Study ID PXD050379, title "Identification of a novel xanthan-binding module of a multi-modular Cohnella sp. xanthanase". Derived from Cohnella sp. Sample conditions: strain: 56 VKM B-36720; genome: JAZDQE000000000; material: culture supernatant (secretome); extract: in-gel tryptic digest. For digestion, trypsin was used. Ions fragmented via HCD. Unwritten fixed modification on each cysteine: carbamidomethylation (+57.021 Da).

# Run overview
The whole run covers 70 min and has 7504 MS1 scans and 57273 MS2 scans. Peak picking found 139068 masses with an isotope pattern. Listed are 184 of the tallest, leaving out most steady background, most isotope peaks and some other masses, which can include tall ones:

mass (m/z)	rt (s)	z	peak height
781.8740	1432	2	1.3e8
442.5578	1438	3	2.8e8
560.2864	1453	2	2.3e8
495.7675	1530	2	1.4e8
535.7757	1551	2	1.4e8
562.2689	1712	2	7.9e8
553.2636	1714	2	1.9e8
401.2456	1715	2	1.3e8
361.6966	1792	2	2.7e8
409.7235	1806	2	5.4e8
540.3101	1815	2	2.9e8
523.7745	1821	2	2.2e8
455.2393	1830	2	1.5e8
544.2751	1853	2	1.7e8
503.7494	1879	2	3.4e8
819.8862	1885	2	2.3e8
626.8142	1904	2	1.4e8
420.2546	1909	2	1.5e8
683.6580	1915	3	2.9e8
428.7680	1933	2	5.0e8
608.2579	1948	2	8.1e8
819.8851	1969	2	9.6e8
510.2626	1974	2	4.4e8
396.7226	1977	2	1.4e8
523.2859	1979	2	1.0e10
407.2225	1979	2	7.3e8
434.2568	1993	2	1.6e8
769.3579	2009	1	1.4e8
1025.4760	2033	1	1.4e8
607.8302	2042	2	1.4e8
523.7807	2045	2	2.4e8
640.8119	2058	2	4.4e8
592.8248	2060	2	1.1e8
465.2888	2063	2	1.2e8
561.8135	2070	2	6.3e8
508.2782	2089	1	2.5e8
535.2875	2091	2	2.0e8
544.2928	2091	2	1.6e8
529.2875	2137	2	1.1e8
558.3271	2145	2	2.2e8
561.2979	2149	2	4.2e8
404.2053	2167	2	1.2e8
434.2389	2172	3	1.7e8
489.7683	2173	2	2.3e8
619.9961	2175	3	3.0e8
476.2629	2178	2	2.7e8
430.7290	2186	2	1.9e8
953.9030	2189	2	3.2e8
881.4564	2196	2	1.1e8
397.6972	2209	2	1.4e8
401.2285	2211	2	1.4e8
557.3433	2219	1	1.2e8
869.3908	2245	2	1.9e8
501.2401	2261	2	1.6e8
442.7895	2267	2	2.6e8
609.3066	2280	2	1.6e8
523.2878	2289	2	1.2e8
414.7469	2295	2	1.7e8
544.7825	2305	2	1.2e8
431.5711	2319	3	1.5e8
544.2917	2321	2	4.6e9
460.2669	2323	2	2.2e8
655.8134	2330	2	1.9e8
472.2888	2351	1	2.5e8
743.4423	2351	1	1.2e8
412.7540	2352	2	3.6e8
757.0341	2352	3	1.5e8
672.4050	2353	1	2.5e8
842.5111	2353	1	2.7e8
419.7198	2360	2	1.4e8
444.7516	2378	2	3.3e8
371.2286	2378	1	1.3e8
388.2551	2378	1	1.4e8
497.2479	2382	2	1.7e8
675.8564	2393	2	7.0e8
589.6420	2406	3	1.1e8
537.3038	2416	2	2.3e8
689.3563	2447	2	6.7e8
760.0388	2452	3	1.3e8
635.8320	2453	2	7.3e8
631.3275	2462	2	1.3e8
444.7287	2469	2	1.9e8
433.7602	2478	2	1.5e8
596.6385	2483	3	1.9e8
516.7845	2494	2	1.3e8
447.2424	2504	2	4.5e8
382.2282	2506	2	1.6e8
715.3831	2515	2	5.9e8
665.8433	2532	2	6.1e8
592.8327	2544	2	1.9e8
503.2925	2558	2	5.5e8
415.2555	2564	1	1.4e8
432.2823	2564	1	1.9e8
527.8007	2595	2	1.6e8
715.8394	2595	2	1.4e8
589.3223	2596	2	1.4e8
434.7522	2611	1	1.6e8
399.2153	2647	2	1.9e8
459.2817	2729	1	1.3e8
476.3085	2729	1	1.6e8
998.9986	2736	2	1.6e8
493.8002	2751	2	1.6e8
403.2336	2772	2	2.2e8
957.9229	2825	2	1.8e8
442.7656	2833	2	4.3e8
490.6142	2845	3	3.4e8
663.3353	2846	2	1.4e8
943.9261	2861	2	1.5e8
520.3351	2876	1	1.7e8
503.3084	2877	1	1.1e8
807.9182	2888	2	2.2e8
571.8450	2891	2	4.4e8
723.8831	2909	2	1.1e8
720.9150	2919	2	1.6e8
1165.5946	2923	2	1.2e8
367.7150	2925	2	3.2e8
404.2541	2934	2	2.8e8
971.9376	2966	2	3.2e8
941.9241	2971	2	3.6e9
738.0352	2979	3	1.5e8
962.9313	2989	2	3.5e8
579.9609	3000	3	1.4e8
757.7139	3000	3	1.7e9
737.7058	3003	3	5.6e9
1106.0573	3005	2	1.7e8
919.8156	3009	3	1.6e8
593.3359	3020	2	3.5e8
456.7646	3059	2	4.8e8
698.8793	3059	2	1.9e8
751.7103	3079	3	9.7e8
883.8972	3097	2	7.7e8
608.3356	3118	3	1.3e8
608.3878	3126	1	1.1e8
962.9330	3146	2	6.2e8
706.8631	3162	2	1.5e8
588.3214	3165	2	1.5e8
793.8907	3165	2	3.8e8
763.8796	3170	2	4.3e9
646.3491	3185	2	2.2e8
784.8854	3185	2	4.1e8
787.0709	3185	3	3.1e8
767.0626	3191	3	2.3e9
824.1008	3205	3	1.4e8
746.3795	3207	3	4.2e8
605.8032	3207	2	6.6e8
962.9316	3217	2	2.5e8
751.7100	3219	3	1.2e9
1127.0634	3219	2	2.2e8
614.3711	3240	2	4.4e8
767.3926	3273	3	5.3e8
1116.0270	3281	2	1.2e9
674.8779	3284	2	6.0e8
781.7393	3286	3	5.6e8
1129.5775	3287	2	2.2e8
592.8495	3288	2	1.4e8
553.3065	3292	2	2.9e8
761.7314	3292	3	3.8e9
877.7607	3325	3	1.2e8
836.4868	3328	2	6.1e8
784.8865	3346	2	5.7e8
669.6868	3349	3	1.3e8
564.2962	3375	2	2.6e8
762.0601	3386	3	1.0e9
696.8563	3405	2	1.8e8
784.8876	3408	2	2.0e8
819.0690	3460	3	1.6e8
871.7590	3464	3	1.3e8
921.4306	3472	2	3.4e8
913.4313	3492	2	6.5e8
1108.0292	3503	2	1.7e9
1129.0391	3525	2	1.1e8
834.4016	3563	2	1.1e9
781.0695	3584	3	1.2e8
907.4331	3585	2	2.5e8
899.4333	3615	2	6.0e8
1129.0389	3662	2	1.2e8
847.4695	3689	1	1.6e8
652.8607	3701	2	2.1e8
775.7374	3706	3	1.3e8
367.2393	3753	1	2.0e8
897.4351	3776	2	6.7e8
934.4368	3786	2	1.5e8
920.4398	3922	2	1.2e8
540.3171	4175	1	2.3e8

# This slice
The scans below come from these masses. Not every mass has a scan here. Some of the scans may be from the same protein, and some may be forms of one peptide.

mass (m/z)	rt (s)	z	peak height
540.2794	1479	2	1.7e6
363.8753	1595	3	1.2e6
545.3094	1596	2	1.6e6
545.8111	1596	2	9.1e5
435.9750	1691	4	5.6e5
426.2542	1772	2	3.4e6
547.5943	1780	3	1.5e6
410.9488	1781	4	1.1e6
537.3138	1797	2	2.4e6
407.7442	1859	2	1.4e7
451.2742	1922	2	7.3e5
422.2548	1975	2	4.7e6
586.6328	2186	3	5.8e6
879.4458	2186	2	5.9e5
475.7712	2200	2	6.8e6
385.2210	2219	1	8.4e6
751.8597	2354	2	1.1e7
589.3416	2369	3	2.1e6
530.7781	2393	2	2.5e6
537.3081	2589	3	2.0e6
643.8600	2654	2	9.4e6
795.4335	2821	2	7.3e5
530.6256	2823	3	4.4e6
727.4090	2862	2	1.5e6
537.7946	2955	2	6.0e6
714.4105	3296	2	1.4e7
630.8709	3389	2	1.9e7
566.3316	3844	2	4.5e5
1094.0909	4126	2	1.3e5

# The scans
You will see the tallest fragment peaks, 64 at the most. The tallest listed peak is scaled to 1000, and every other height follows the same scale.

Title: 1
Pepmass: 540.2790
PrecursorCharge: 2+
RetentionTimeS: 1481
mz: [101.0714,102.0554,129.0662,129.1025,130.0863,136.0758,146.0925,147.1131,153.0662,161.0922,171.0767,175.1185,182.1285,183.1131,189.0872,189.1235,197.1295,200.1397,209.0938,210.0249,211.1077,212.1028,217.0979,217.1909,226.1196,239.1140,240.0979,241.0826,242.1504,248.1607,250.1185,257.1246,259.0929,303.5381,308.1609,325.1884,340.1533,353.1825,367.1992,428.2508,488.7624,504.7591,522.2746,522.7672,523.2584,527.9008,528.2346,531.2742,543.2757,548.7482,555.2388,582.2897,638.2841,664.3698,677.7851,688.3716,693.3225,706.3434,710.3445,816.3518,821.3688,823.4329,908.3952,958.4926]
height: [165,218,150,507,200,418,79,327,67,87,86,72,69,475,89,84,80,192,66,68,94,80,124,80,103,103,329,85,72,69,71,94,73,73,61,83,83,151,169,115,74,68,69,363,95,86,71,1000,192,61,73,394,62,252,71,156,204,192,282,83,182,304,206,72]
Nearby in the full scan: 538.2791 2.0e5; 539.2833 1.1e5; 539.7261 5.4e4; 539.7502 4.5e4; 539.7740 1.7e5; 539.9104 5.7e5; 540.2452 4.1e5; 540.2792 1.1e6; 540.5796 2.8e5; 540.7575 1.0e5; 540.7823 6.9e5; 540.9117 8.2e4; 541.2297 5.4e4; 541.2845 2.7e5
Best candidate: QQLQSQGYK
Confidence in the match: 0.99
Not ruled out: n/a
Protein: Fur family transcriptional regulator (KB449_10565, A0ABT6TEZ2, Cohnella hashimotonis)
Matched peaks: parent-H2O++ = 531.2742 | y1-H2O = 129.1025 | imm(Y) = 136.0758 | y5 = 582.2897 | b2-NH3 = 240.0979 | y1 = 147.1131 | y7 = 823.4329 | y6 = 710.3445 | y6-NH3 = 693.3225 | y1-NH3 = 130.0863 | y3 = 367.1992 | a1 = 101.0714 | b3-NH3 = 353.1825 | b2-H2O = 239.1140 | b2 = 257.1246 | int. QL = 242.1504

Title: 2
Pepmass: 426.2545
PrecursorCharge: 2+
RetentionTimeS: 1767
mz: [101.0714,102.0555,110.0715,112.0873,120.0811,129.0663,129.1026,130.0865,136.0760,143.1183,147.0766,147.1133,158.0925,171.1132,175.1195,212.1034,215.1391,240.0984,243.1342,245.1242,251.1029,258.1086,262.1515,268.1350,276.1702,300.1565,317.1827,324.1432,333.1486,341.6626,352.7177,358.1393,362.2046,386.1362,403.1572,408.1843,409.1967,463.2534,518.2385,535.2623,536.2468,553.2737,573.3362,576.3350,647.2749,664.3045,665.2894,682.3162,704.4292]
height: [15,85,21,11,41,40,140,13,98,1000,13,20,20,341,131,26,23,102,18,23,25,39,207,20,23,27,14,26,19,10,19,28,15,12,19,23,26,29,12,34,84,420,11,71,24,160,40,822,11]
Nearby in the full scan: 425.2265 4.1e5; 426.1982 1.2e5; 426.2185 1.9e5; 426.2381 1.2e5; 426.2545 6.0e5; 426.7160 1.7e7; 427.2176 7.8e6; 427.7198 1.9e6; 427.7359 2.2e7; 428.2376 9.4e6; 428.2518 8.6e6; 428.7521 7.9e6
Best candidate: FKITGTGK
Confidence in the match: 0.90
Not ruled out: n/a
Protein: Large ribosomal subunit protein bL35 (rpmI, A0ABT6TK17, Cohnella hashimotonis)
Matched peaks: y1-H2O = 129.1026 | y6 = 576.3350 | imm(F) = 120.0811 | y5 = 463.2534 | b2 = 276.1702 | y1 = 147.1133 | y7++ = 352.7177 | y4 = 362.2046 | y1-NH3 = 130.0865 | y7 = 704.4292

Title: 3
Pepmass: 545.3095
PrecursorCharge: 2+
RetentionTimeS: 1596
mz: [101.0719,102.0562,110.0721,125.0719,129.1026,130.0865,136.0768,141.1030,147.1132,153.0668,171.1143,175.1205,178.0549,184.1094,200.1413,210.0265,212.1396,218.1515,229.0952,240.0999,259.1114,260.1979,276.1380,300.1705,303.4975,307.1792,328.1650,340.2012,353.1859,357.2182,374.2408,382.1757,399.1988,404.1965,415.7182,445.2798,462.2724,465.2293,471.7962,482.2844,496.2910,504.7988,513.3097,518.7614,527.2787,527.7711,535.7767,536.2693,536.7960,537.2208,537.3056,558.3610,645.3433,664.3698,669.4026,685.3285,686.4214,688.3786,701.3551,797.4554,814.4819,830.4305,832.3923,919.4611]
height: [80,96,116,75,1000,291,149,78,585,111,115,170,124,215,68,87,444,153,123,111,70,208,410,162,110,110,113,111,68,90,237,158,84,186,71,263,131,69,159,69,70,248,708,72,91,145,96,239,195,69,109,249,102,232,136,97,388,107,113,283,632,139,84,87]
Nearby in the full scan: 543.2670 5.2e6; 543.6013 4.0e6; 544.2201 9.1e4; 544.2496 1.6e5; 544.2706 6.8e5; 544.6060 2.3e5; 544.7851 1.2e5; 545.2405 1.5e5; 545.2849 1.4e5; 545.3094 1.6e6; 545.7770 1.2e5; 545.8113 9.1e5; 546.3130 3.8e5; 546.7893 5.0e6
Best candidate: M[Oxidation]KQQLANLK
Confidence in the match: 0.99
Not ruled out: n/a
Protein: Large ribosomal subunit protein bL35 (rpmI, A0ABT6TK17, Cohnella hashimotonis)
Matched peaks: y1-H2O = 129.1026 | parent-CH4SO++ = 513.3097 | y7 = 814.4819 | y1 = 147.1132 | b2-CH4SO = 212.1396 | b2 = 276.1380 | y6 = 686.4214 | y1-NH3 = 130.0865 | y7-NH3 = 797.4554 | y4 = 445.2798 | y5 = 558.3610 | y3 = 374.2408 | y2 = 260.1979 | parent-NH3++ = 536.7960 | b3 = 404.1965 | y8++ = 471.7962 | b7 = 830.4305 | y6-NH3 = 669.4026 | b3-CH4SO = 340.2012 | b5 = 645.3433 | y3-NH3 = 357.2182 | imm(Q) = 101.0719 | b7++ = 415.7182 | b2-NH3 = 259.1114

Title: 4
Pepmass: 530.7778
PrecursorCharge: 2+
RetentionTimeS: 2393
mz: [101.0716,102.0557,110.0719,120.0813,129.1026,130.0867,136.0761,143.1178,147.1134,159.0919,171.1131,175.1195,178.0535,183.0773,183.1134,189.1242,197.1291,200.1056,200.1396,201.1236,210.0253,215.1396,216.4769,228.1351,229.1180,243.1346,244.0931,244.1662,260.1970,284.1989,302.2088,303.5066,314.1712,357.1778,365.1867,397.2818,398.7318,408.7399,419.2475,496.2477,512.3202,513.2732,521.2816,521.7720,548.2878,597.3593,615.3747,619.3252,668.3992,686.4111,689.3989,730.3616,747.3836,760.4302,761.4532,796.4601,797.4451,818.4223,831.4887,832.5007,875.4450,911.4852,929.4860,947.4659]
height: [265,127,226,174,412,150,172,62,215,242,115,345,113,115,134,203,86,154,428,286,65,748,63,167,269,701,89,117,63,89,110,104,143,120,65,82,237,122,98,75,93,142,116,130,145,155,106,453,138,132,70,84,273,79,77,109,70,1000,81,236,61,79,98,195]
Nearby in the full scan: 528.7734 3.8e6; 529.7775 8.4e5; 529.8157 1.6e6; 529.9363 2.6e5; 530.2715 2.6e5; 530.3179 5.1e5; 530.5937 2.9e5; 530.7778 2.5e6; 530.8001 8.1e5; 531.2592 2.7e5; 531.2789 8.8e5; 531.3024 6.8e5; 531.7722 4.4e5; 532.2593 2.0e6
Best candidate: none found

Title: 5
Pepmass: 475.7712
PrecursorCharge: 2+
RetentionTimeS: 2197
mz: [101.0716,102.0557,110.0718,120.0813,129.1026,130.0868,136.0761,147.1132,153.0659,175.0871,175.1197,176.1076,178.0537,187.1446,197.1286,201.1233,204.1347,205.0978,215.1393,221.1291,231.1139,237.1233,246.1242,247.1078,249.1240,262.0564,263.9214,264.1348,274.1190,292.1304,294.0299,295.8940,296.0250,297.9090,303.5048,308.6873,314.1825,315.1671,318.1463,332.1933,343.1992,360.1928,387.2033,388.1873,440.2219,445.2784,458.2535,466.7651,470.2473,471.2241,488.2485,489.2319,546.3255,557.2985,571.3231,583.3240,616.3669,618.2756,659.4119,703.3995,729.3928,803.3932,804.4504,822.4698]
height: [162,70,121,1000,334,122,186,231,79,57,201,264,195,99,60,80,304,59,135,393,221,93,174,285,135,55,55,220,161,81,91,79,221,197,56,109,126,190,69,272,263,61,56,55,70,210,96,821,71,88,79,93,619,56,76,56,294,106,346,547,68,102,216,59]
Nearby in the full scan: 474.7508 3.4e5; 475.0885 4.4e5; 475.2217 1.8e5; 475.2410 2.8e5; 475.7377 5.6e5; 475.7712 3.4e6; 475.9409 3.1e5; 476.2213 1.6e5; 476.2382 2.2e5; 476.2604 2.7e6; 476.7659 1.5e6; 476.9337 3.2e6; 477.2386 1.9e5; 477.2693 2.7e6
Best candidate: QYITIQGK
Confidence in the match: 0.99
Not ruled out: n/a
Protein: M20/M25/M40 family metallo-hydrolase (KB449_10465, A0ABT6TEX2, Cohnella hashimotonis)
Matched peaks: parent-H2O++ = 466.7651 | y5 = 546.3255 | y6 = 659.4119 | y1-H2O = 129.1026 | y2 = 204.1347 | y3 = 332.1933 | int. TIQ = 343.1992 | y1 = 147.1132 | a2 = 264.1348 | y4 = 445.2784 | y3-NH3 = 315.1671 | imm(Y) = 136.0761 | a1 = 101.0716 | b2-H2O = 274.1190 | y3-H2O = 314.1825 | y1-NH3 = 130.0868 | b4-NH3 = 489.2319 | b2 = 292.1304 | b4-H2O = 488.2485 | b6-H2O = 729.3928 | y7 = 822.4698 | b3-H2O = 387.2033 | b3-NH3 = 388.1873

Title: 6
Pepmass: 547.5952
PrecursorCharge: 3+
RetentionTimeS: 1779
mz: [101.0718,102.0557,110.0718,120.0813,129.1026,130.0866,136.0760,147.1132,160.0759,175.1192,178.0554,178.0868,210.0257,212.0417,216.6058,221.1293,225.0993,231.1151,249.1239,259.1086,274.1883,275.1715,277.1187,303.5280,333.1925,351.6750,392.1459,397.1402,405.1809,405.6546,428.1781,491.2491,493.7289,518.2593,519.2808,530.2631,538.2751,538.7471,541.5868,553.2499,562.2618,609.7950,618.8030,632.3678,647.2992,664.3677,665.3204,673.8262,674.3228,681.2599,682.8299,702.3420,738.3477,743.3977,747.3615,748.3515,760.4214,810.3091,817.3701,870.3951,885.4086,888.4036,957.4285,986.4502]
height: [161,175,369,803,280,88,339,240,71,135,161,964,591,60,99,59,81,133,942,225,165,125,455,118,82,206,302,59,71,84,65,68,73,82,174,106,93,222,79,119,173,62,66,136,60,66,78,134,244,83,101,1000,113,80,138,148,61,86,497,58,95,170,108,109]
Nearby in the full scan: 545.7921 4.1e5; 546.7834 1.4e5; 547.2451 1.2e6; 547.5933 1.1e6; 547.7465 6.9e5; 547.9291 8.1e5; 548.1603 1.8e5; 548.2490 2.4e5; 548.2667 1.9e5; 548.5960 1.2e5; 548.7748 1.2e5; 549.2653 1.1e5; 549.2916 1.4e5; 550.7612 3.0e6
Best candidate: FEQIHTHTEDEVR
Confidence in the match: 0.99
Not ruled out: n/a
Protein: Acireductone dioxygenase (mtnD, A0ABT6TFK9, Cohnella hashimotonis)
Matched peaks: a2 = 249.1239 | imm(F) = 120.0813 | b2 = 277.1187 | imm(H) = 110.0718 | y11-NH3++ = 674.3228 | b2-H2O = 259.1086 | imm(E) = 102.0557 | b9++ = 562.2618 | y2 = 274.1883 | imm(Q) = 101.0718 | y6 = 748.3515 | y12++ = 747.3615 | y1 = 175.1192 | y11-H2O++ = 673.8262 | b9-H2O++ = 553.2499 | b6-H2O = 738.3477 | y8 = 986.4502 | y11++ = 682.8299 | y7 = 885.4086 | b4 = 518.2593 | parent-H2O+++ = 541.5868 | y8++ = 493.7289 | b3 = 405.1809 | y10++ = 618.8030 | y10-H2O++ = 609.7950 | y5 = 647.2992

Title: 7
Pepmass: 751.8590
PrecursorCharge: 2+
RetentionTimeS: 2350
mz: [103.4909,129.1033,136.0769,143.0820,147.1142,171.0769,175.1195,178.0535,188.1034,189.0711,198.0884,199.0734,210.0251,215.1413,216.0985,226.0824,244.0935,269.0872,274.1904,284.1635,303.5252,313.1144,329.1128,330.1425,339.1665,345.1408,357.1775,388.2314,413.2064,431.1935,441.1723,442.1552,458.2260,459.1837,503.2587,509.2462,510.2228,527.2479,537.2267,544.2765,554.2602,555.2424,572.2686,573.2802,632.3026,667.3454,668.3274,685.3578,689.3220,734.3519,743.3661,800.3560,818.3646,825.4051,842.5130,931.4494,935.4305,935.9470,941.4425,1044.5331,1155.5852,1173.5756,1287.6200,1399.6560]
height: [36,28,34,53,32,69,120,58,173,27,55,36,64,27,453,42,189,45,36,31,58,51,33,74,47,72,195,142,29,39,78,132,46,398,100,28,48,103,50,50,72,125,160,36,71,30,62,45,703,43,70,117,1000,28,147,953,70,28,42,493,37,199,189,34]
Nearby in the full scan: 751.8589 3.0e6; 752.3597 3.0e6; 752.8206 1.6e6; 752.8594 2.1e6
Best candidate: NTNELIEGEDNVR
Confidence in the match: 0.99
Not ruled out: n/a
Protein: Acireductone dioxygenase (mtnD, A0ABT6TFK9, Cohnella hashimotonis)
Matched peaks: y7 = 818.3646 | y8 = 931.4494 | y6 = 689.3220 | y9 = 1044.5331 | b2 = 216.0985 | b4 = 459.1837 | y10 = 1173.5756 | int. NEL = 357.1775 | y11 = 1287.6200 | int. NE = 244.0935 | a2 = 188.1034 | b5 = 572.2686 | y3 = 388.2314 | b4-NH3 = 442.1552 | b5-NH3 = 555.2424 | y1 = 175.1195 | y7-H2O = 800.3560 | y4 = 503.2587 | b4-H2O = 441.1723 | b3 = 330.1425 | b5-H2O = 554.2602 | int. TNE = 345.1408 | y5 = 632.3026 | b6-NH3 = 668.3274 | b2-H2O = 198.0884 | b3-NH3 = 313.1144 | a5 = 544.2765 | int. NEL-H2O = 339.1665 | int. TNEL = 458.2260 | b6 = 685.3578 | int. NE-H2O = 226.0824 | y2 = 274.1904 | b2-NH3 = 199.0734 | b6-H2O = 667.3454

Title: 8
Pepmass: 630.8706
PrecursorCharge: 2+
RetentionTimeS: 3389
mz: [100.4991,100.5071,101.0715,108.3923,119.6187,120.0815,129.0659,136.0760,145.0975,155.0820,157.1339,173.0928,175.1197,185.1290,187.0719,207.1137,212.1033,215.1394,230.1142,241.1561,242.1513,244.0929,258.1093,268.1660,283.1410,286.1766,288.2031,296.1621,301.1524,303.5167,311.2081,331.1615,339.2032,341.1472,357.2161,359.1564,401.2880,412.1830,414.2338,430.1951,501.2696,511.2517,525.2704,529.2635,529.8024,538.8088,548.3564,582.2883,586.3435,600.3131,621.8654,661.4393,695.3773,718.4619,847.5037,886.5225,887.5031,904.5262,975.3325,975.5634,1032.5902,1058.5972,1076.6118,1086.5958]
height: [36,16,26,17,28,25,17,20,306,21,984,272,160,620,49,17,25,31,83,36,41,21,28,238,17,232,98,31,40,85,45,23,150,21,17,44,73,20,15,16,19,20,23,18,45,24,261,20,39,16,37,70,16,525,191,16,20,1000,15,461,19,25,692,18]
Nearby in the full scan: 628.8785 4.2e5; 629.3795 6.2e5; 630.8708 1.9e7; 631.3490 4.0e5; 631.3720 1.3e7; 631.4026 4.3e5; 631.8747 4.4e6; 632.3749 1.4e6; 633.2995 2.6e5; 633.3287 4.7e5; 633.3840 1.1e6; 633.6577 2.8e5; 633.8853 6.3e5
Best candidate: AITAGEGIFIIR
Confidence in the match: 0.99
Not ruled out: n/a
Protein: Acireductone dioxygenase (mtnD, A0ABT6TFK9, Cohnella hashimotonis)
Matched peaks: y8 = 904.5262 | a2 = 157.1339 | y10 = 1076.6118 | b2 = 185.1290 | y6 = 718.4619 | y9 = 975.5634 | int. TA-CO = 145.0975 | int. TA = 173.0928 | y4 = 548.3564 | b3-H2O = 268.1660 | b3 = 286.1766 | y7 = 847.5037 | y1 = 175.1197 | b4-H2O = 339.2032 | y2 = 288.2031 | int. TAG = 230.1142 | y3 = 401.2880 | y5 = 661.4393 | int. GE = 187.0719 | y10-H2O++ = 529.8024 | int. TAGE = 359.1564 | y11-H2O++ = 586.3435 | parent-H2O++ = 621.8654 | int. IT = 215.1394 | int. AGE = 258.1093 | int. AG-CO = 101.0715 | int. TAG-H2O = 212.1033 | imm(F) = 120.0815 | y10-H2O = 1058.5972 | y10++ = 538.8088 | b6-H2O = 525.2704 | int. TA-H2O = 155.0820 | int. GEG = 244.0929 | y8-NH3 = 887.5031 | b7-H2O = 582.2883 | b4 = 357.2161 | int. AG = 129.0659 | y8-H2O = 886.5225 | b8-H2O = 695.3773 | b5 = 414.2338

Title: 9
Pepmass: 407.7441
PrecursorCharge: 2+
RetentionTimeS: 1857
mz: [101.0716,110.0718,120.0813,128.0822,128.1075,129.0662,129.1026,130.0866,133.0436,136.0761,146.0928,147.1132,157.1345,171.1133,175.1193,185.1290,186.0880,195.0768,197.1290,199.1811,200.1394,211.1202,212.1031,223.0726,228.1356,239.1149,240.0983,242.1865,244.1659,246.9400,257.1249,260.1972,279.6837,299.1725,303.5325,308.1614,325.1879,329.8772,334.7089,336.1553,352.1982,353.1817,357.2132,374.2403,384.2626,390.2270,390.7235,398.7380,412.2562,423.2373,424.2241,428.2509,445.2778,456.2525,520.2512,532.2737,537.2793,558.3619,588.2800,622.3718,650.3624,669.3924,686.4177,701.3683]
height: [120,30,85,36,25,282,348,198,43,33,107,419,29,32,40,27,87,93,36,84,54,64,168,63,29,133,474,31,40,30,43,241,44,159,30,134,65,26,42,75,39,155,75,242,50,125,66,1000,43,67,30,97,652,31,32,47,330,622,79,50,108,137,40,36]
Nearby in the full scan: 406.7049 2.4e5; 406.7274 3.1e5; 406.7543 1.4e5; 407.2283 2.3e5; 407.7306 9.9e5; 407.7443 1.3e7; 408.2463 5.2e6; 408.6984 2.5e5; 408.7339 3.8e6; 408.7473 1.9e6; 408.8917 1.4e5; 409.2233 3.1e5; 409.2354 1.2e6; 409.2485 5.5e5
Relative to scan 3, the neutral mass is about 275.13 Da lighter. The peaks in common include scan 3's y1, y2, y3, y4, y5 and y6.
Best candidate: QQLANLK
Confidence in the match: 0.98
Not ruled out: n/a
Protein: Large ribosomal subunit protein bL35 (rpmI, A0ABT6TK17, Cohnella hashimotonis)
Matched peaks: parent-H2O++ = 398.7380 | y4 = 445.2778 | y5 = 558.3619 | b2-NH3 = 240.0983 | y1 = 147.1132 | y1-H2O = 129.1026 | b5-H2O = 537.2793 | y3 = 374.2403 | y2 = 260.1972 | y1-NH3 = 130.0866 | int. LAN = 299.1725 | b3-NH3 = 353.1817 | y6-NH3 = 669.3924 | b2-H2O = 239.1149 | a1 = 101.0716 | b6-H2O = 650.3624 | y4-NH3 = 428.2509 | int. AN = 186.0880 | y3-NH3 = 357.2132 | b4-H2O = 423.2373 | int. NL-CO = 200.1394 | y5++ = 279.6837 | b2 = 257.1249 | int. LANL = 412.2562 | y6 = 686.4177 | b3-H2O = 352.1982 | y2-H2O = 242.1865 | b4-NH3 = 424.2241 | int. LA-CO = 157.1345 | int. NL = 228.1356 | int. LA = 185.1290

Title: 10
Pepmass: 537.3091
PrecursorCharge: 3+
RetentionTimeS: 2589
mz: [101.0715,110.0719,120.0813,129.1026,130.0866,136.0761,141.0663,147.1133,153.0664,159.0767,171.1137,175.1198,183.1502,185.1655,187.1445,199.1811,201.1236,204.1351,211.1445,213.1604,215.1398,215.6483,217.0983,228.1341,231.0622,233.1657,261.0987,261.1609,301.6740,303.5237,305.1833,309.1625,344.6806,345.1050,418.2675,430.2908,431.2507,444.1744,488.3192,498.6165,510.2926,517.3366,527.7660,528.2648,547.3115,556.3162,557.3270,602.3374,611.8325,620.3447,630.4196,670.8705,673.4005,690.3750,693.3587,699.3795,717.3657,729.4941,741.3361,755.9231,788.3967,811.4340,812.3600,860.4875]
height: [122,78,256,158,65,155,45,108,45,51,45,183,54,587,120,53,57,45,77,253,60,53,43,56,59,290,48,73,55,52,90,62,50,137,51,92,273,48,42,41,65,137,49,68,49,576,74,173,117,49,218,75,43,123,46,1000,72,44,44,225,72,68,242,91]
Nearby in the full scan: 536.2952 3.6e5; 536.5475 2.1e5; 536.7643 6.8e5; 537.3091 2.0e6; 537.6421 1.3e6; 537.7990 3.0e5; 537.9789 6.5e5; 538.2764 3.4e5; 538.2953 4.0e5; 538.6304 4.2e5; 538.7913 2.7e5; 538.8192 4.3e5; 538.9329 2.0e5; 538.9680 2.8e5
Best candidate: VLGTQPLLADGDVRR
Confidence in the match: 0.99
Not ruled out: n/a
Protein: Large ribosomal subunit protein bL35 (rpmI, A0ABT6TK17, Cohnella hashimotonis)
Matched peaks: y13++ = 699.3795 | a2 = 185.1655 | y10++ = 556.3162 | b2 = 213.1604 | y14++ = 755.9231 | y1 = 175.1198 | y5 = 602.3374 | y13-H2O++ = 690.3750 | imm(Q) = 101.0715 | y11-NH3++ = 611.8325 | y3 = 430.2908 | int. PL = 211.1445 | y12++ = 670.8705 | y7 = 788.3967 | y6 = 717.3657 | int. PLLAD = 510.2926 | y5++ = 301.6740 | int. PL-CO = 183.1502 | y3++ = 215.6483 | int. GT = 159.0767 | y10-H2O++ = 547.3115 | y11++ = 620.3447 | int. LG = 171.1137 | int. GT-H2O = 141.0663

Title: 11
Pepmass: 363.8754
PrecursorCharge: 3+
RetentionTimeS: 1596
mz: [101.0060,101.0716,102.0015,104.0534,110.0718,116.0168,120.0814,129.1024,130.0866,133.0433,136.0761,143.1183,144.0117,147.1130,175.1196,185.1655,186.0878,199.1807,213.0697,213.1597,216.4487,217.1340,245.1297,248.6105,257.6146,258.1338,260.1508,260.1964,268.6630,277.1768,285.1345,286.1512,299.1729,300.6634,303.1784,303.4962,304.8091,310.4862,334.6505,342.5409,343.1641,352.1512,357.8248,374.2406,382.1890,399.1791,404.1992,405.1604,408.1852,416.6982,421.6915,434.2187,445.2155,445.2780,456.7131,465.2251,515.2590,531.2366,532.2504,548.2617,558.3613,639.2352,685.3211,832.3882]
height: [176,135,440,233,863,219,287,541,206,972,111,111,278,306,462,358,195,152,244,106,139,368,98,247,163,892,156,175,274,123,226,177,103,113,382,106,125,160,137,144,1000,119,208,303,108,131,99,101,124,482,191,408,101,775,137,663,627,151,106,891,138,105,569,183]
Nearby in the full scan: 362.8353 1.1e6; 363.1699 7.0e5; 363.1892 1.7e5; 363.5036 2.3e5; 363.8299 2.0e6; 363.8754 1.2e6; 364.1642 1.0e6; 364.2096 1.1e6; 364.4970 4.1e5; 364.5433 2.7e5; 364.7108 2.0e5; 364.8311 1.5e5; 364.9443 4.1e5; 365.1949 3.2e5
The same neutral mass as scan 3, at another charge and at about the same time. Recurring here: scan 3's b3, y1, y2, y3, y4 and y5.
Best candidate: M[Oxidation]KQQLANLK
Confidence in the match: 0.90
Not ruled out: n/a
Protein: Large ribosomal subunit protein bL35 (rpmI, A0ABT6TK17, Cohnella hashimotonis)
Matched peaks: y4 = 445.2780 | y1-H2O = 129.1024 | y1 = 147.1130 | y3 = 374.2406 | imm(M) = 104.0534 | y1-NH3 = 130.0866 | y2 = 260.1964 | parent-CH4SO+++ = 342.5409 | y5 = 558.3613 | imm(Q) = 101.0716 | b4 = 532.2504 | b3 = 404.1992

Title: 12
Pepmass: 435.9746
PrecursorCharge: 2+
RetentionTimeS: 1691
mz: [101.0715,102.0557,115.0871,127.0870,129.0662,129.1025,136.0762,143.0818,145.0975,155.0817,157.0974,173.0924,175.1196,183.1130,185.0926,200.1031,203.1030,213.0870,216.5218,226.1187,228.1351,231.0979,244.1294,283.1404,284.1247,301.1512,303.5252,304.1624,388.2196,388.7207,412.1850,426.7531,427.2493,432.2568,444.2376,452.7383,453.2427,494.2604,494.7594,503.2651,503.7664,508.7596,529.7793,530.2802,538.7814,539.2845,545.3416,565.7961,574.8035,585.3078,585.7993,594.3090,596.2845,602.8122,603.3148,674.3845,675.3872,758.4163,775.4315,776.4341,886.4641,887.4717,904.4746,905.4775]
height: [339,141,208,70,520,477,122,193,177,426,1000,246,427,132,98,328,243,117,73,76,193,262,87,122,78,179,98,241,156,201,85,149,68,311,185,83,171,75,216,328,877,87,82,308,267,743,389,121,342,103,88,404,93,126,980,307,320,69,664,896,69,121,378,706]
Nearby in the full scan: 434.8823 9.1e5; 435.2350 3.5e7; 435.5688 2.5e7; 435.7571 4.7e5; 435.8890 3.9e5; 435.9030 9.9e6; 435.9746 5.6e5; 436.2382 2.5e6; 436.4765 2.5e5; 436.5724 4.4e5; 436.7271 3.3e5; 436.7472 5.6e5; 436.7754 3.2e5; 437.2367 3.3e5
Best candidate: none found
Several fragments fit a peptide of similar m/z: VGAATETELKER/3 at m/z 435.23, with b2 = 157.0974 | y1 = 175.1196 | b3 = 228.1351 | y2 = 304.1624 | y3 = 432.2568 | y4 = 545.3416 | y5 = 674.3845 | y6 = 775.4315 | y7 = 904.4746

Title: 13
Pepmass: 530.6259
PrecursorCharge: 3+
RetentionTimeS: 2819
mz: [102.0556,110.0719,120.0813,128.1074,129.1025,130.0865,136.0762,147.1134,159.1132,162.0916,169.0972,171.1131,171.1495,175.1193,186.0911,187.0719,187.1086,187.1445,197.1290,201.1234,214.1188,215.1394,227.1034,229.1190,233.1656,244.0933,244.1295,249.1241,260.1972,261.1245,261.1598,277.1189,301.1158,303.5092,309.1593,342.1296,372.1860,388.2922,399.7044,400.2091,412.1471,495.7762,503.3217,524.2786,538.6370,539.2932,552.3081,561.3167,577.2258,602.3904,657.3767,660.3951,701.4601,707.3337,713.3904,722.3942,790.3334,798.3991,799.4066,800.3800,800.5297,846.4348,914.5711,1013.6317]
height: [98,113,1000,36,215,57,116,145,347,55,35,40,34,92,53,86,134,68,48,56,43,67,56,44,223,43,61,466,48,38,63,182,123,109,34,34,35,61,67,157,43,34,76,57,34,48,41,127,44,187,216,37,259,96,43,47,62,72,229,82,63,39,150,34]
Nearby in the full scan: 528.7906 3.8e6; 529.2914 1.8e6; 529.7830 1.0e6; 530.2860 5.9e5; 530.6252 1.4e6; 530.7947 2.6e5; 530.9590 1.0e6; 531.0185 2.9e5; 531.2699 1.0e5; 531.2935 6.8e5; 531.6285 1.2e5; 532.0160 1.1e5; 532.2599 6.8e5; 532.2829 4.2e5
Best candidate: FEGGGEVNVVVDKIK
Confidence in the match: 0.99
Not ruled out: n/a
Protein: M20/M25/M40 family metallo-hydrolase (KB449_10465, A0ABT6TEX2, Cohnella hashimotonis)
Matched peaks: imm(F) = 120.0813 | a2 = 249.1241 | y6 = 701.4601 | y13++ = 657.3767 | y1-H2O = 129.1025 | y5 = 602.3904 | b2 = 277.1189 | y8 = 914.5711 | y1 = 147.1134 | int. EGGG = 301.1158 | imm(E) = 102.0556 | int. EG = 187.0719 | y4 = 503.3217 | y7 = 800.5297 | b8 = 790.3334 | int. DK = 244.1295 | y3 = 388.2922 | y1-NH3 = 130.0865 | int. EV-CO = 201.1234 | y2 = 260.1972 | b6 = 577.2258 | int. EV = 229.1190 | int. VN = 214.1188 | int. EGG = 244.0933 | y14-NH3++ = 713.3904 | y9 = 1013.6317

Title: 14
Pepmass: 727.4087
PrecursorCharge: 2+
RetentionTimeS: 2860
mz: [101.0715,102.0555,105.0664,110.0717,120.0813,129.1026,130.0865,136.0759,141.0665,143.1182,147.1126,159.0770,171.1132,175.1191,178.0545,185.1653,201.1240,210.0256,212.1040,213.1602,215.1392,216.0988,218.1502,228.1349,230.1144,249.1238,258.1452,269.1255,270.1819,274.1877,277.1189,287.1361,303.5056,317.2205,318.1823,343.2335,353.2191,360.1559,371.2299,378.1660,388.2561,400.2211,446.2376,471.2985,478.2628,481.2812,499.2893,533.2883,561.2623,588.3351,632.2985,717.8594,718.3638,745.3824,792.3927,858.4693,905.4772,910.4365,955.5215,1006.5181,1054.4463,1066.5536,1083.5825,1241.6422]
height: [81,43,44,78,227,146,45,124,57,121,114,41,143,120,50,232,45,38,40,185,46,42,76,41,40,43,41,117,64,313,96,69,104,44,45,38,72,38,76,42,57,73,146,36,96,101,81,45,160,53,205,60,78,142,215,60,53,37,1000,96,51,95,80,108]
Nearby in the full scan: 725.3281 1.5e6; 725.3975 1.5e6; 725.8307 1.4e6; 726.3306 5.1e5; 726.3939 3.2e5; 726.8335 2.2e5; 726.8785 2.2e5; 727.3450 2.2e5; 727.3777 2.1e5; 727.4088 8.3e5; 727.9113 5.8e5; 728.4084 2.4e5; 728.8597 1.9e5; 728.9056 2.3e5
Compared with scan 10, this peptide measures about 156.10 Da lighter. The peaks in common include scan 10's b2 and y1. Shifted by that mass, divided by the ion's charge: that scan's y3 to 274.1877 (y2 here), y5 to 446.2376 (y4 here), y6 to 561.2623 (y5 here), y7 to 632.2985 (y6 here), y10++ to 478.2628 (y9++ here).
Best candidate: VLGTQPLLADGDVR
Confidence in the match: 0.99
Not ruled out: n/a
Protein: Large ribosomal subunit protein bL35 (rpmI, A0ABT6TK17, Cohnella hashimotonis)
Matched peaks: y9 = 955.5215 | y2 = 274.1877 | a2 = 185.1653 | y6 = 632.2985 | b2 = 213.1602 | y5 = 561.2623 | y4 = 446.2376 | int. LG = 171.1132 | y7 = 745.3824 | int. LG-CO = 143.1182 | y1 = 175.1191 | int. GTQ-H2O = 269.1255 | y12 = 1241.6422 | b5-H2O = 481.2812 | y9++ = 478.2628 | y10-NH3 = 1066.5536 | imm(Q) = 101.0715 | b5 = 499.2893 | y10 = 1083.5825 | b4 = 371.2299 | int. LGTQ = 400.2211 | b4-H2O = 353.2191 | int. GTQ = 287.1361 | b3 = 270.1819 | y8 = 858.4693 | int. GT-H2O = 141.0665 | y10-H2O++ = 533.2883 | int. GT = 159.0770 | int. TQ = 230.1144 | int. TQ-H2O = 212.1040 | a4 = 343.2335

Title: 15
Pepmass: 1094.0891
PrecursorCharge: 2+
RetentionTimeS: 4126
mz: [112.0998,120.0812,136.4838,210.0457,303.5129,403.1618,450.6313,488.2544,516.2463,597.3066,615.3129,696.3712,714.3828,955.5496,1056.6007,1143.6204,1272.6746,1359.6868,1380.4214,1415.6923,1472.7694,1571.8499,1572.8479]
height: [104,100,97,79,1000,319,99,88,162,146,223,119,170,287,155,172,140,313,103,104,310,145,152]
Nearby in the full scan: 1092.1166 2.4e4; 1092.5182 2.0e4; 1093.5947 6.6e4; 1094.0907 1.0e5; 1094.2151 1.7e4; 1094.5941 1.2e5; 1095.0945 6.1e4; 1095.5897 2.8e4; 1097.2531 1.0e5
Best candidate: TWDIVVLSESTPNIEELLK selected as M+1
Confidence in the match: 0.99
Not ruled out: n/a
Protein: Acireductone dioxygenase (mtnD, A0ABT6TFK9, Cohnella hashimotonis)
Matched peaks: b3 = 403.1618 | y12 = 1359.6868 | y13 = 1472.7694 | y8 = 955.5496 | b5 = 615.3129 | y10 = 1143.6204 | b6 = 714.3828 | b4 = 516.2463 | y9 = 1056.6007 | y14 13C = 1572.8479 | b5-H2O = 597.3066 | y14 = 1571.8499 | y11 = 1272.6746 | b6-H2O = 696.3712 | a4 = 488.2544

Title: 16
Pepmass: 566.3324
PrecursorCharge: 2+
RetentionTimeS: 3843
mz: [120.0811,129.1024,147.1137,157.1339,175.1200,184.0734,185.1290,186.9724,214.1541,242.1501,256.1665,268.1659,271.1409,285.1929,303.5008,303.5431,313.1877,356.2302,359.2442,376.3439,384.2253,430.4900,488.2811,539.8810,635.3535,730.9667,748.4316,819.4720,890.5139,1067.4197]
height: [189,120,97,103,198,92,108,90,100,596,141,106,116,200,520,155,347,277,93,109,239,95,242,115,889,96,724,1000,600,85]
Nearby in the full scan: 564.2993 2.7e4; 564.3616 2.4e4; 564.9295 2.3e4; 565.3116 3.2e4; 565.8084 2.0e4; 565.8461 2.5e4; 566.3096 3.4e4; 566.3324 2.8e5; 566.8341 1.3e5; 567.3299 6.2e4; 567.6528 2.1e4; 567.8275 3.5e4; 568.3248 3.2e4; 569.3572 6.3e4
Best candidate: AGLAAIFEALR
Confidence in the match: 0.99
Not ruled out: n/a
Protein: M20/M25/M40 family metallo-hydrolase (KB449_10465, A0ABT6TEX2, Cohnella hashimotonis)
Matched peaks: y7 = 819.4720 | y5 = 635.3535 | y6 = 748.4316 | y8 = 890.5139 | b3 = 242.1501 | b4 = 313.1877 | a5 = 356.2302 | y4 = 488.2811 | b5 = 384.2253 | a4 = 285.1929 | y1 = 175.1200 | imm(F) = 120.0811 | int. LAA = 256.1665 | int. LA = 185.1290 | int. LA-CO = 157.1339 | a3 = 214.1541 | y3 = 359.2442

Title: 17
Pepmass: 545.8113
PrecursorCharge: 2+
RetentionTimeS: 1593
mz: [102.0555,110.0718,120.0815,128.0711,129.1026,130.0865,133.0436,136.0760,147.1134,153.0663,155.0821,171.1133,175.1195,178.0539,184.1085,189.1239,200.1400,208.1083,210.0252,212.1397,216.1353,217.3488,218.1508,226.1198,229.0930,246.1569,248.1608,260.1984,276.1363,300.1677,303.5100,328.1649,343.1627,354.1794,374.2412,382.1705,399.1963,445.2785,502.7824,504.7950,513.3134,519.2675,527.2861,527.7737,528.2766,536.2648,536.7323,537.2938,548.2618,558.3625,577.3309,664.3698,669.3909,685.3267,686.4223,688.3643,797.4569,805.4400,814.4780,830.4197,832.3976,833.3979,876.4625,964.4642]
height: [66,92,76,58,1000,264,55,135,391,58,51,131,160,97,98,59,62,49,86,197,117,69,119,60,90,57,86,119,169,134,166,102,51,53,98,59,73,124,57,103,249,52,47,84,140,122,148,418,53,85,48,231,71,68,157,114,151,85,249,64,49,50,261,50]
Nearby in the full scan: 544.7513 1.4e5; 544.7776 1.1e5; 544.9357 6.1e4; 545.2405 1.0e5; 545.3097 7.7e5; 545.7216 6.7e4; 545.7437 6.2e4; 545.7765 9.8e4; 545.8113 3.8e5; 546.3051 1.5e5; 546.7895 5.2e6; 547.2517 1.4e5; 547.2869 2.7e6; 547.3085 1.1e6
Best candidate: M[Oxidation]KQQLANLK selected as M+1
Confidence in the match: 0.99
Not ruled out: n/a
Protein: Large ribosomal subunit protein bL35 (rpmI, A0ABT6TK17, Cohnella hashimotonis)
Matched peaks: y1-H2O = 129.1026 | y1 = 147.1134 | y1-NH3 = 130.0865 | y7 = 814.4780 | parent-CH4SO++ = 513.3134 | b2-CH4SO = 212.1397 | b2 = 276.1363 | y6 = 686.4223 | y7-NH3 = 797.4569 | y4 = 445.2785 | y2 = 260.1984 | y3 = 374.2412 | y5 = 558.3625 | y6-NH3 = 669.3909 | b7 = 830.4197

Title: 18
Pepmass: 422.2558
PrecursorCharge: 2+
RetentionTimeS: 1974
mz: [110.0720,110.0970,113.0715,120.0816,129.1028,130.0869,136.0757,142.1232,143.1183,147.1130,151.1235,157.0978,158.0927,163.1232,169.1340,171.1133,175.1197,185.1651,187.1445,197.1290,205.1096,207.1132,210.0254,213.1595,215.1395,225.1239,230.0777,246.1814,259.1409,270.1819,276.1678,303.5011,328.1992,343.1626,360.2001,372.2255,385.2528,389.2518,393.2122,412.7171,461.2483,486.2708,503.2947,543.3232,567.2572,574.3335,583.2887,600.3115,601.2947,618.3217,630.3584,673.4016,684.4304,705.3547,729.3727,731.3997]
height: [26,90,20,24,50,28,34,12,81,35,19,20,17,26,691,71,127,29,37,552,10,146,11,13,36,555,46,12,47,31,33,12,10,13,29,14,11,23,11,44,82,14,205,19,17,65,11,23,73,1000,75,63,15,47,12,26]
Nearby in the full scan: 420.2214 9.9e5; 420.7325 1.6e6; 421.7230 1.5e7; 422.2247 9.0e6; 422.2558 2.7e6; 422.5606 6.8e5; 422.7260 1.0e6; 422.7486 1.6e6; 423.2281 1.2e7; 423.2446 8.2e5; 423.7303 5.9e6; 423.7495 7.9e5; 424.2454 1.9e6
Best candidate: unidentified

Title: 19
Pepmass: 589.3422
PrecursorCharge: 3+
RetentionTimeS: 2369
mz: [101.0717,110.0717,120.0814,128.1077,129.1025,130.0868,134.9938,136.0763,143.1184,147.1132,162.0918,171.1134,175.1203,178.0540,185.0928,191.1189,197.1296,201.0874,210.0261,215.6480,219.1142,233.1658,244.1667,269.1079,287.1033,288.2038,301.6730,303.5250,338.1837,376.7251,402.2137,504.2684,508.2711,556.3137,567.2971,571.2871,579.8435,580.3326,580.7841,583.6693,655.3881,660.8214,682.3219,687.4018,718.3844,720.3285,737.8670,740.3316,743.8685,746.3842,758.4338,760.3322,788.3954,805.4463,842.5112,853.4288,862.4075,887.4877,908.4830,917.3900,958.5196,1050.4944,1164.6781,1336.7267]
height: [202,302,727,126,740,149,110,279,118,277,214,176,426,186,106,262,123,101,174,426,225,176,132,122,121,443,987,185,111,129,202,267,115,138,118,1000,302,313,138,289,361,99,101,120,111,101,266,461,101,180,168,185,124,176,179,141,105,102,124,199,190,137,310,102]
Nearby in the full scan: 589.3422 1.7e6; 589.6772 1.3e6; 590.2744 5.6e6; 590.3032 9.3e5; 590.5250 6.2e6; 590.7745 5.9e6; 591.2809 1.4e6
Against scan 10, the neutral mass is about 156.10 Da heavier. The peaks in common include that scan's y1, y3++, y5++, y7 and y10++.
Best candidate: RVLGTQPLLADGDVRR
Confidence in the match: 0.90
Not ruled out: n/a
Protein: Large ribosomal subunit protein bL35 (rpmI, A0ABT6TK17, Cohnella hashimotonis)
Matched peaks: y5++ = 301.6730 | y3++ = 215.6480 | y1 = 175.1203 | b6 = 655.3881 | b11 = 1164.6781 | parent-NH3+++ = 583.6693 | imm(Q) = 101.0717 | y15++ = 805.4463 | y10++ = 556.3137 | b7++ = 376.7251 | y7 = 788.3954 | b13 = 1336.7267

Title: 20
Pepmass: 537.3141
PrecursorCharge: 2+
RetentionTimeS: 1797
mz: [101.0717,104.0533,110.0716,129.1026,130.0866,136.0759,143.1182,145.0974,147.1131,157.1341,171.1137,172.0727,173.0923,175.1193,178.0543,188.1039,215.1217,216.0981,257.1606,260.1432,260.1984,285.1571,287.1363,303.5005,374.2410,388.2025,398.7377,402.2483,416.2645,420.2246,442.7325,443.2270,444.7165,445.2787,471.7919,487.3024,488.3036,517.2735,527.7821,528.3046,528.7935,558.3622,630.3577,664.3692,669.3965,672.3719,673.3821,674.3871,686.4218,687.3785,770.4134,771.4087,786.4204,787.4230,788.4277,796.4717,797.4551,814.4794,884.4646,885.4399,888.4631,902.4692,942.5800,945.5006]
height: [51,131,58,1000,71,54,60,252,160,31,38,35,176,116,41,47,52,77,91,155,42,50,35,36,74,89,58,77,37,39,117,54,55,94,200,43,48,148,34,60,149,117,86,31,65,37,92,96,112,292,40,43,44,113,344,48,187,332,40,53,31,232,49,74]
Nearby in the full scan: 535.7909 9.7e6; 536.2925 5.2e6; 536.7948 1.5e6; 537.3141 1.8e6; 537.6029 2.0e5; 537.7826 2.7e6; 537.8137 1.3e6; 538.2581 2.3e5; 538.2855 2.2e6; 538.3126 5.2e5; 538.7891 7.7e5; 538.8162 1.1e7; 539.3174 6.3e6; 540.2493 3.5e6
Relative to scan 11, this peptide measures about 15.99 Da lighter. Recurring here: that scan's y1, y2, y3, y4 and y5. Shifted by that mass: that scan's b3 to 388.2025.
Best candidate: MKQQLANLK
Confidence in the match: 0.99
Not ruled out: n/a
Protein: Large ribosomal subunit protein bL35 (rpmI, A0ABT6TK17, Cohnella hashimotonis)
Matched peaks: y1-H2O = 129.1026 | y7 = 814.4794 | y8++ = 471.7919 | y7-NH3 = 797.4551 | y1 = 147.1131 | b2 = 260.1432 | parent-NH3++ = 528.7935 | imm(M) = 104.0533 | y5 = 558.3622 | y6 = 686.4218 | y4 = 445.2787 | b3 = 388.2025 | y3 = 374.2410 | y1-NH3 = 130.0866 | y6-NH3 = 669.3965 | parent-H2O++ = 528.3046 | imm(Q) = 101.0717 | y8 = 942.5800 | y2 = 260.1984

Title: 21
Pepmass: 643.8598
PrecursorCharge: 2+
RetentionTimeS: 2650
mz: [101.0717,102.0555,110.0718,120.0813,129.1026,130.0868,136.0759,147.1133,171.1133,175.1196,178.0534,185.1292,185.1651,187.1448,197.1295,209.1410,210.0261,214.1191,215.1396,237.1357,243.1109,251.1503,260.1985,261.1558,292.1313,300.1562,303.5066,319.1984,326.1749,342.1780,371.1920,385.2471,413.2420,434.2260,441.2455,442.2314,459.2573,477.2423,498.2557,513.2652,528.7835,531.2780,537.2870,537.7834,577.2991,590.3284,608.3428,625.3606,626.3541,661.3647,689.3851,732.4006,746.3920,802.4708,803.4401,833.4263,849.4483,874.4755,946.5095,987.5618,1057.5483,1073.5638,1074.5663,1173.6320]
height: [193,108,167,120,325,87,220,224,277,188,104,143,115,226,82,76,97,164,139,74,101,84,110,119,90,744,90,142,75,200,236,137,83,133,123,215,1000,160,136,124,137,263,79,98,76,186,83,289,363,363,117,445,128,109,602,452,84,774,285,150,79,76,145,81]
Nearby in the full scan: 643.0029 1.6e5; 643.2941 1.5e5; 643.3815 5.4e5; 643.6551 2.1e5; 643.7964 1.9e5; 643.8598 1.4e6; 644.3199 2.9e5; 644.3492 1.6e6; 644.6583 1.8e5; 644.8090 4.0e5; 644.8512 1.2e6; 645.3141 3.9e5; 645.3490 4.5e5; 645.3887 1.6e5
Best candidate: IGEIAAAAITNSR
Confidence in the match: 0.99
Not ruled out: n/a
Protein: M20/M25/M40 family metallo-hydrolase (KB449_10465, A0ABT6TEX2, Cohnella hashimotonis)
Matched peaks: y9 = 874.4755 | b3 = 300.1562 | y8 = 803.4401 | y7 = 732.4006 | y6 = 661.3647 | b7 = 626.3541 | b2 = 171.1133 | int. GEIA = 371.1920 | y1 = 175.1196 | y5 = 590.3284 | int. AAA = 214.1191 | y4 = 477.2423 | y10 = 987.5618 | a4 = 385.2471 | imm(E) = 102.0555 | b4 = 413.2420 | b7-H2O = 608.3428 | y12 = 1173.6320

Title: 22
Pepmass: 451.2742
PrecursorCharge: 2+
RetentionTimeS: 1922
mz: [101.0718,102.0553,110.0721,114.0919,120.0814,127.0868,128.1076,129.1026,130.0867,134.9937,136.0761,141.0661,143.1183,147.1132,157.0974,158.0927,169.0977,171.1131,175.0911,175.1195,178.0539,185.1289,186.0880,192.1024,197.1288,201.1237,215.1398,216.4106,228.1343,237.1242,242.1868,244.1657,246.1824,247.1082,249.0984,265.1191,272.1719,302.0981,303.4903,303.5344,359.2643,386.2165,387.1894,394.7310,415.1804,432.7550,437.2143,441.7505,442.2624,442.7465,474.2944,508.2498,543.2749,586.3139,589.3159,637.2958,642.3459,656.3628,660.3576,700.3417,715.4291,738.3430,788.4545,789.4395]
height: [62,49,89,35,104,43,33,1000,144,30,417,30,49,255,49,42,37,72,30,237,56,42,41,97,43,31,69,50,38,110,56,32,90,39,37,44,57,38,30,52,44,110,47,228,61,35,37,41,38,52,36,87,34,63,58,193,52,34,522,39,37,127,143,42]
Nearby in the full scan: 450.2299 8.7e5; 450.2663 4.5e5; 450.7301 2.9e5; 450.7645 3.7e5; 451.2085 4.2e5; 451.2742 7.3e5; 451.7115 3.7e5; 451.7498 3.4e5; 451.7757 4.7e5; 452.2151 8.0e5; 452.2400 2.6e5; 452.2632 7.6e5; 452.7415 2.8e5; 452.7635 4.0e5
Best candidate: IKADDIVK
Confidence in the match: 0.99
Not ruled out: n/a
Protein: M20/M25/M40 family metallo-hydrolase (KB449_10465, A0ABT6TEX2, Cohnella hashimotonis)
Matched peaks: y1-H2O = 129.1026 | y6 = 660.3576 | y1 = 147.1132 | y7++ = 394.7310 | y1-NH3 = 130.0867 | y7 = 788.4545 | y7-NH3++ = 386.2165 | y2 = 246.1824 | int. ADDI = 415.1804 | y5 = 589.3159 | b2 = 242.1868 | y6-H2O = 642.3459 | y3 = 359.2643 | parent-H2O++ = 442.2624 | int. ADD = 302.0981 | y4 = 474.2944 | b5 = 543.2749 | b6 = 656.3628

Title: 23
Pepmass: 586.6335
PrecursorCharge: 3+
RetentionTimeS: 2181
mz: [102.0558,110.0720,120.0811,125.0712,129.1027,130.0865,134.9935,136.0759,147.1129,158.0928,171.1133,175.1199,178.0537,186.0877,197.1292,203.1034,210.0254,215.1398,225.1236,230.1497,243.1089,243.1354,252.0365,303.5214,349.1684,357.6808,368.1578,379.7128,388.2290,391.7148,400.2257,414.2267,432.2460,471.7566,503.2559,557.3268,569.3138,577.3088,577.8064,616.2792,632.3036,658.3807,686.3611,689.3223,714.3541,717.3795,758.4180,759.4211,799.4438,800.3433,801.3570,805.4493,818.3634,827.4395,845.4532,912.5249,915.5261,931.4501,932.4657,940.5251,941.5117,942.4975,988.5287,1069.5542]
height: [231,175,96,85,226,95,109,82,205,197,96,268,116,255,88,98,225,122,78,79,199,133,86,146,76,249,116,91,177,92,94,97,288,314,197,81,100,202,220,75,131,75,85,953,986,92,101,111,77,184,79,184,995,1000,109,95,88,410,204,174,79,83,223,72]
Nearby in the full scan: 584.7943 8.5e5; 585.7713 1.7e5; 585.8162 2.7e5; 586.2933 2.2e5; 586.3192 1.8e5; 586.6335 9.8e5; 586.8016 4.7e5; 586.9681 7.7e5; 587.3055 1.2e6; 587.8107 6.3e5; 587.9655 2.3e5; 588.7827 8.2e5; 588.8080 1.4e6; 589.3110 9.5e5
Compared with scan 7, the neutral mass is about 255.18 Da heavier. Shared peaks include scan 7's y1, y3, y4, y5, y6, y7 and y8. Shifted by that mass: scan 7's b4 to 714.3541 (b6 here), b5 to 827.4395 (b7 here), b6 to 940.5251 (b8 here).
Best candidate: VRNTNELIEGEDNVR
Confidence in the match: 0.99
Not ruled out: n/a
Protein: Acireductone dioxygenase (mtnD, A0ABT6TFK9, Cohnella hashimotonis)
Matched peaks: b7 = 827.4395 | y7 = 818.3634 | b6 = 714.3541 | y6 = 689.3223 | y8 = 931.4501 | y1 = 175.1199 | b6++ = 357.6808 | imm(E) = 102.0558 | y1-NH3 = 158.0928 | y4 = 503.2559 | y7-H2O = 800.3433 | y3 = 388.2290 | b8 = 940.5251 | int. EL = 243.1354 | y5 = 632.3036 | int. EL-CO = 215.1398 | b7++ = 414.2267 | b2-NH3++ = 120.0811 | a8 = 912.5249 | a6 = 686.3611 | int. EL-H2O = 225.1236 | a7 = 799.4438 | b6-NH3++ = 349.1684 | b9 = 1069.5542

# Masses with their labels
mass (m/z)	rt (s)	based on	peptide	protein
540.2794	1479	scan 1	QQLQSQGYK	Fur family transcriptional regulator (A0ABT6TEZ2)
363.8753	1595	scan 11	M[Oxidation]KQQLANLK	rpmI
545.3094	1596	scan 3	M[Oxidation]KQQLANLK	rpmI
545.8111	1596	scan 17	M[Oxidation]KQQLANLK selected as M+1	rpmI
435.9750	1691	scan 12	unlabelled	-
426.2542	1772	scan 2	FKITGTGK	rpmI
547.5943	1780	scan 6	FEQIHTHTEDEVR	mtnD
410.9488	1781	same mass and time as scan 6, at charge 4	FEQIHTHTEDEVR	mtnD
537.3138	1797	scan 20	MKQQLANLK	rpmI
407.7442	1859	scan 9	QQLANLK	rpmI
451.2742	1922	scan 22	IKADDIVK	M20/M25/M40 family metallo-hydrolase (A0ABT6TEX2)
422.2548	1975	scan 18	unlabelled	-
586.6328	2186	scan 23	VRNTNELIEGEDNVR	mtnD
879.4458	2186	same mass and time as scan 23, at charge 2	VRNTNELIEGEDNVR	mtnD
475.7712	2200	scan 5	QYITIQGK	M20/M25/M40 family metallo-hydrolase (A0ABT6TEX2)
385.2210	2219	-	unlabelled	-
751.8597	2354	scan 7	NTNELIEGEDNVR	mtnD
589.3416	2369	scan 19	RVLGTQPLLADGDVRR	rpmI
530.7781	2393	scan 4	unlabelled	-
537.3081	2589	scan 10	VLGTQPLLADGDVRR	rpmI
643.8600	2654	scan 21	IGEIAAAAITNSR	M20/M25/M40 family metallo-hydrolase (A0ABT6TEX2)
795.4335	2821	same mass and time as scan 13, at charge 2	FEGGGEVNVVVDKIK	M20/M25/M40 family metallo-hydrolase (A0ABT6TEX2)
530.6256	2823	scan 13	FEGGGEVNVVVDKIK	M20/M25/M40 family metallo-hydrolase (A0ABT6TEX2)
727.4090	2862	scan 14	VLGTQPLLADGDVR	rpmI
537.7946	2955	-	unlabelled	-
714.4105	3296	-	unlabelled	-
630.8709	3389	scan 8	AITAGEGIFIIR	mtnD
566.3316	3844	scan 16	AGLAAIFEALR	M20/M25/M40 family metallo-hydrolase (A0ABT6TEX2)
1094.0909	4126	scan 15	TWDIVVLSESTPNIEELLK selected as M+1	mtnD

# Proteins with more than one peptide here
- Scans 2, 3, 9, 10, 11, 14, 17, 19 and 20: 6 peptides of Large ribosomal subunit protein bL35 (rpmI, A0ABT6TK17, Cohnella hashimotonis). These scans cover residues 14-21 and 42-66 of its 66 residues.
- Scans 5, 13, 16, 21 and 22: 5 peptides of M20/M25/M40 family metallo-hydrolase (KB449_10465, A0ABT6TEX2, Cohnella hashimotonis). These scans cover residues 113-123, 172-192, 233-247 and 354-361 of its 376 residues.
- Scans 6, 7, 8, 15 and 23: 5 peptides of Acireductone dioxygenase (mtnD, A0ABT6TFK9, Cohnella hashimotonis). These scans cover residues 6-20, 75-93 and 95-119 of its 179 residues.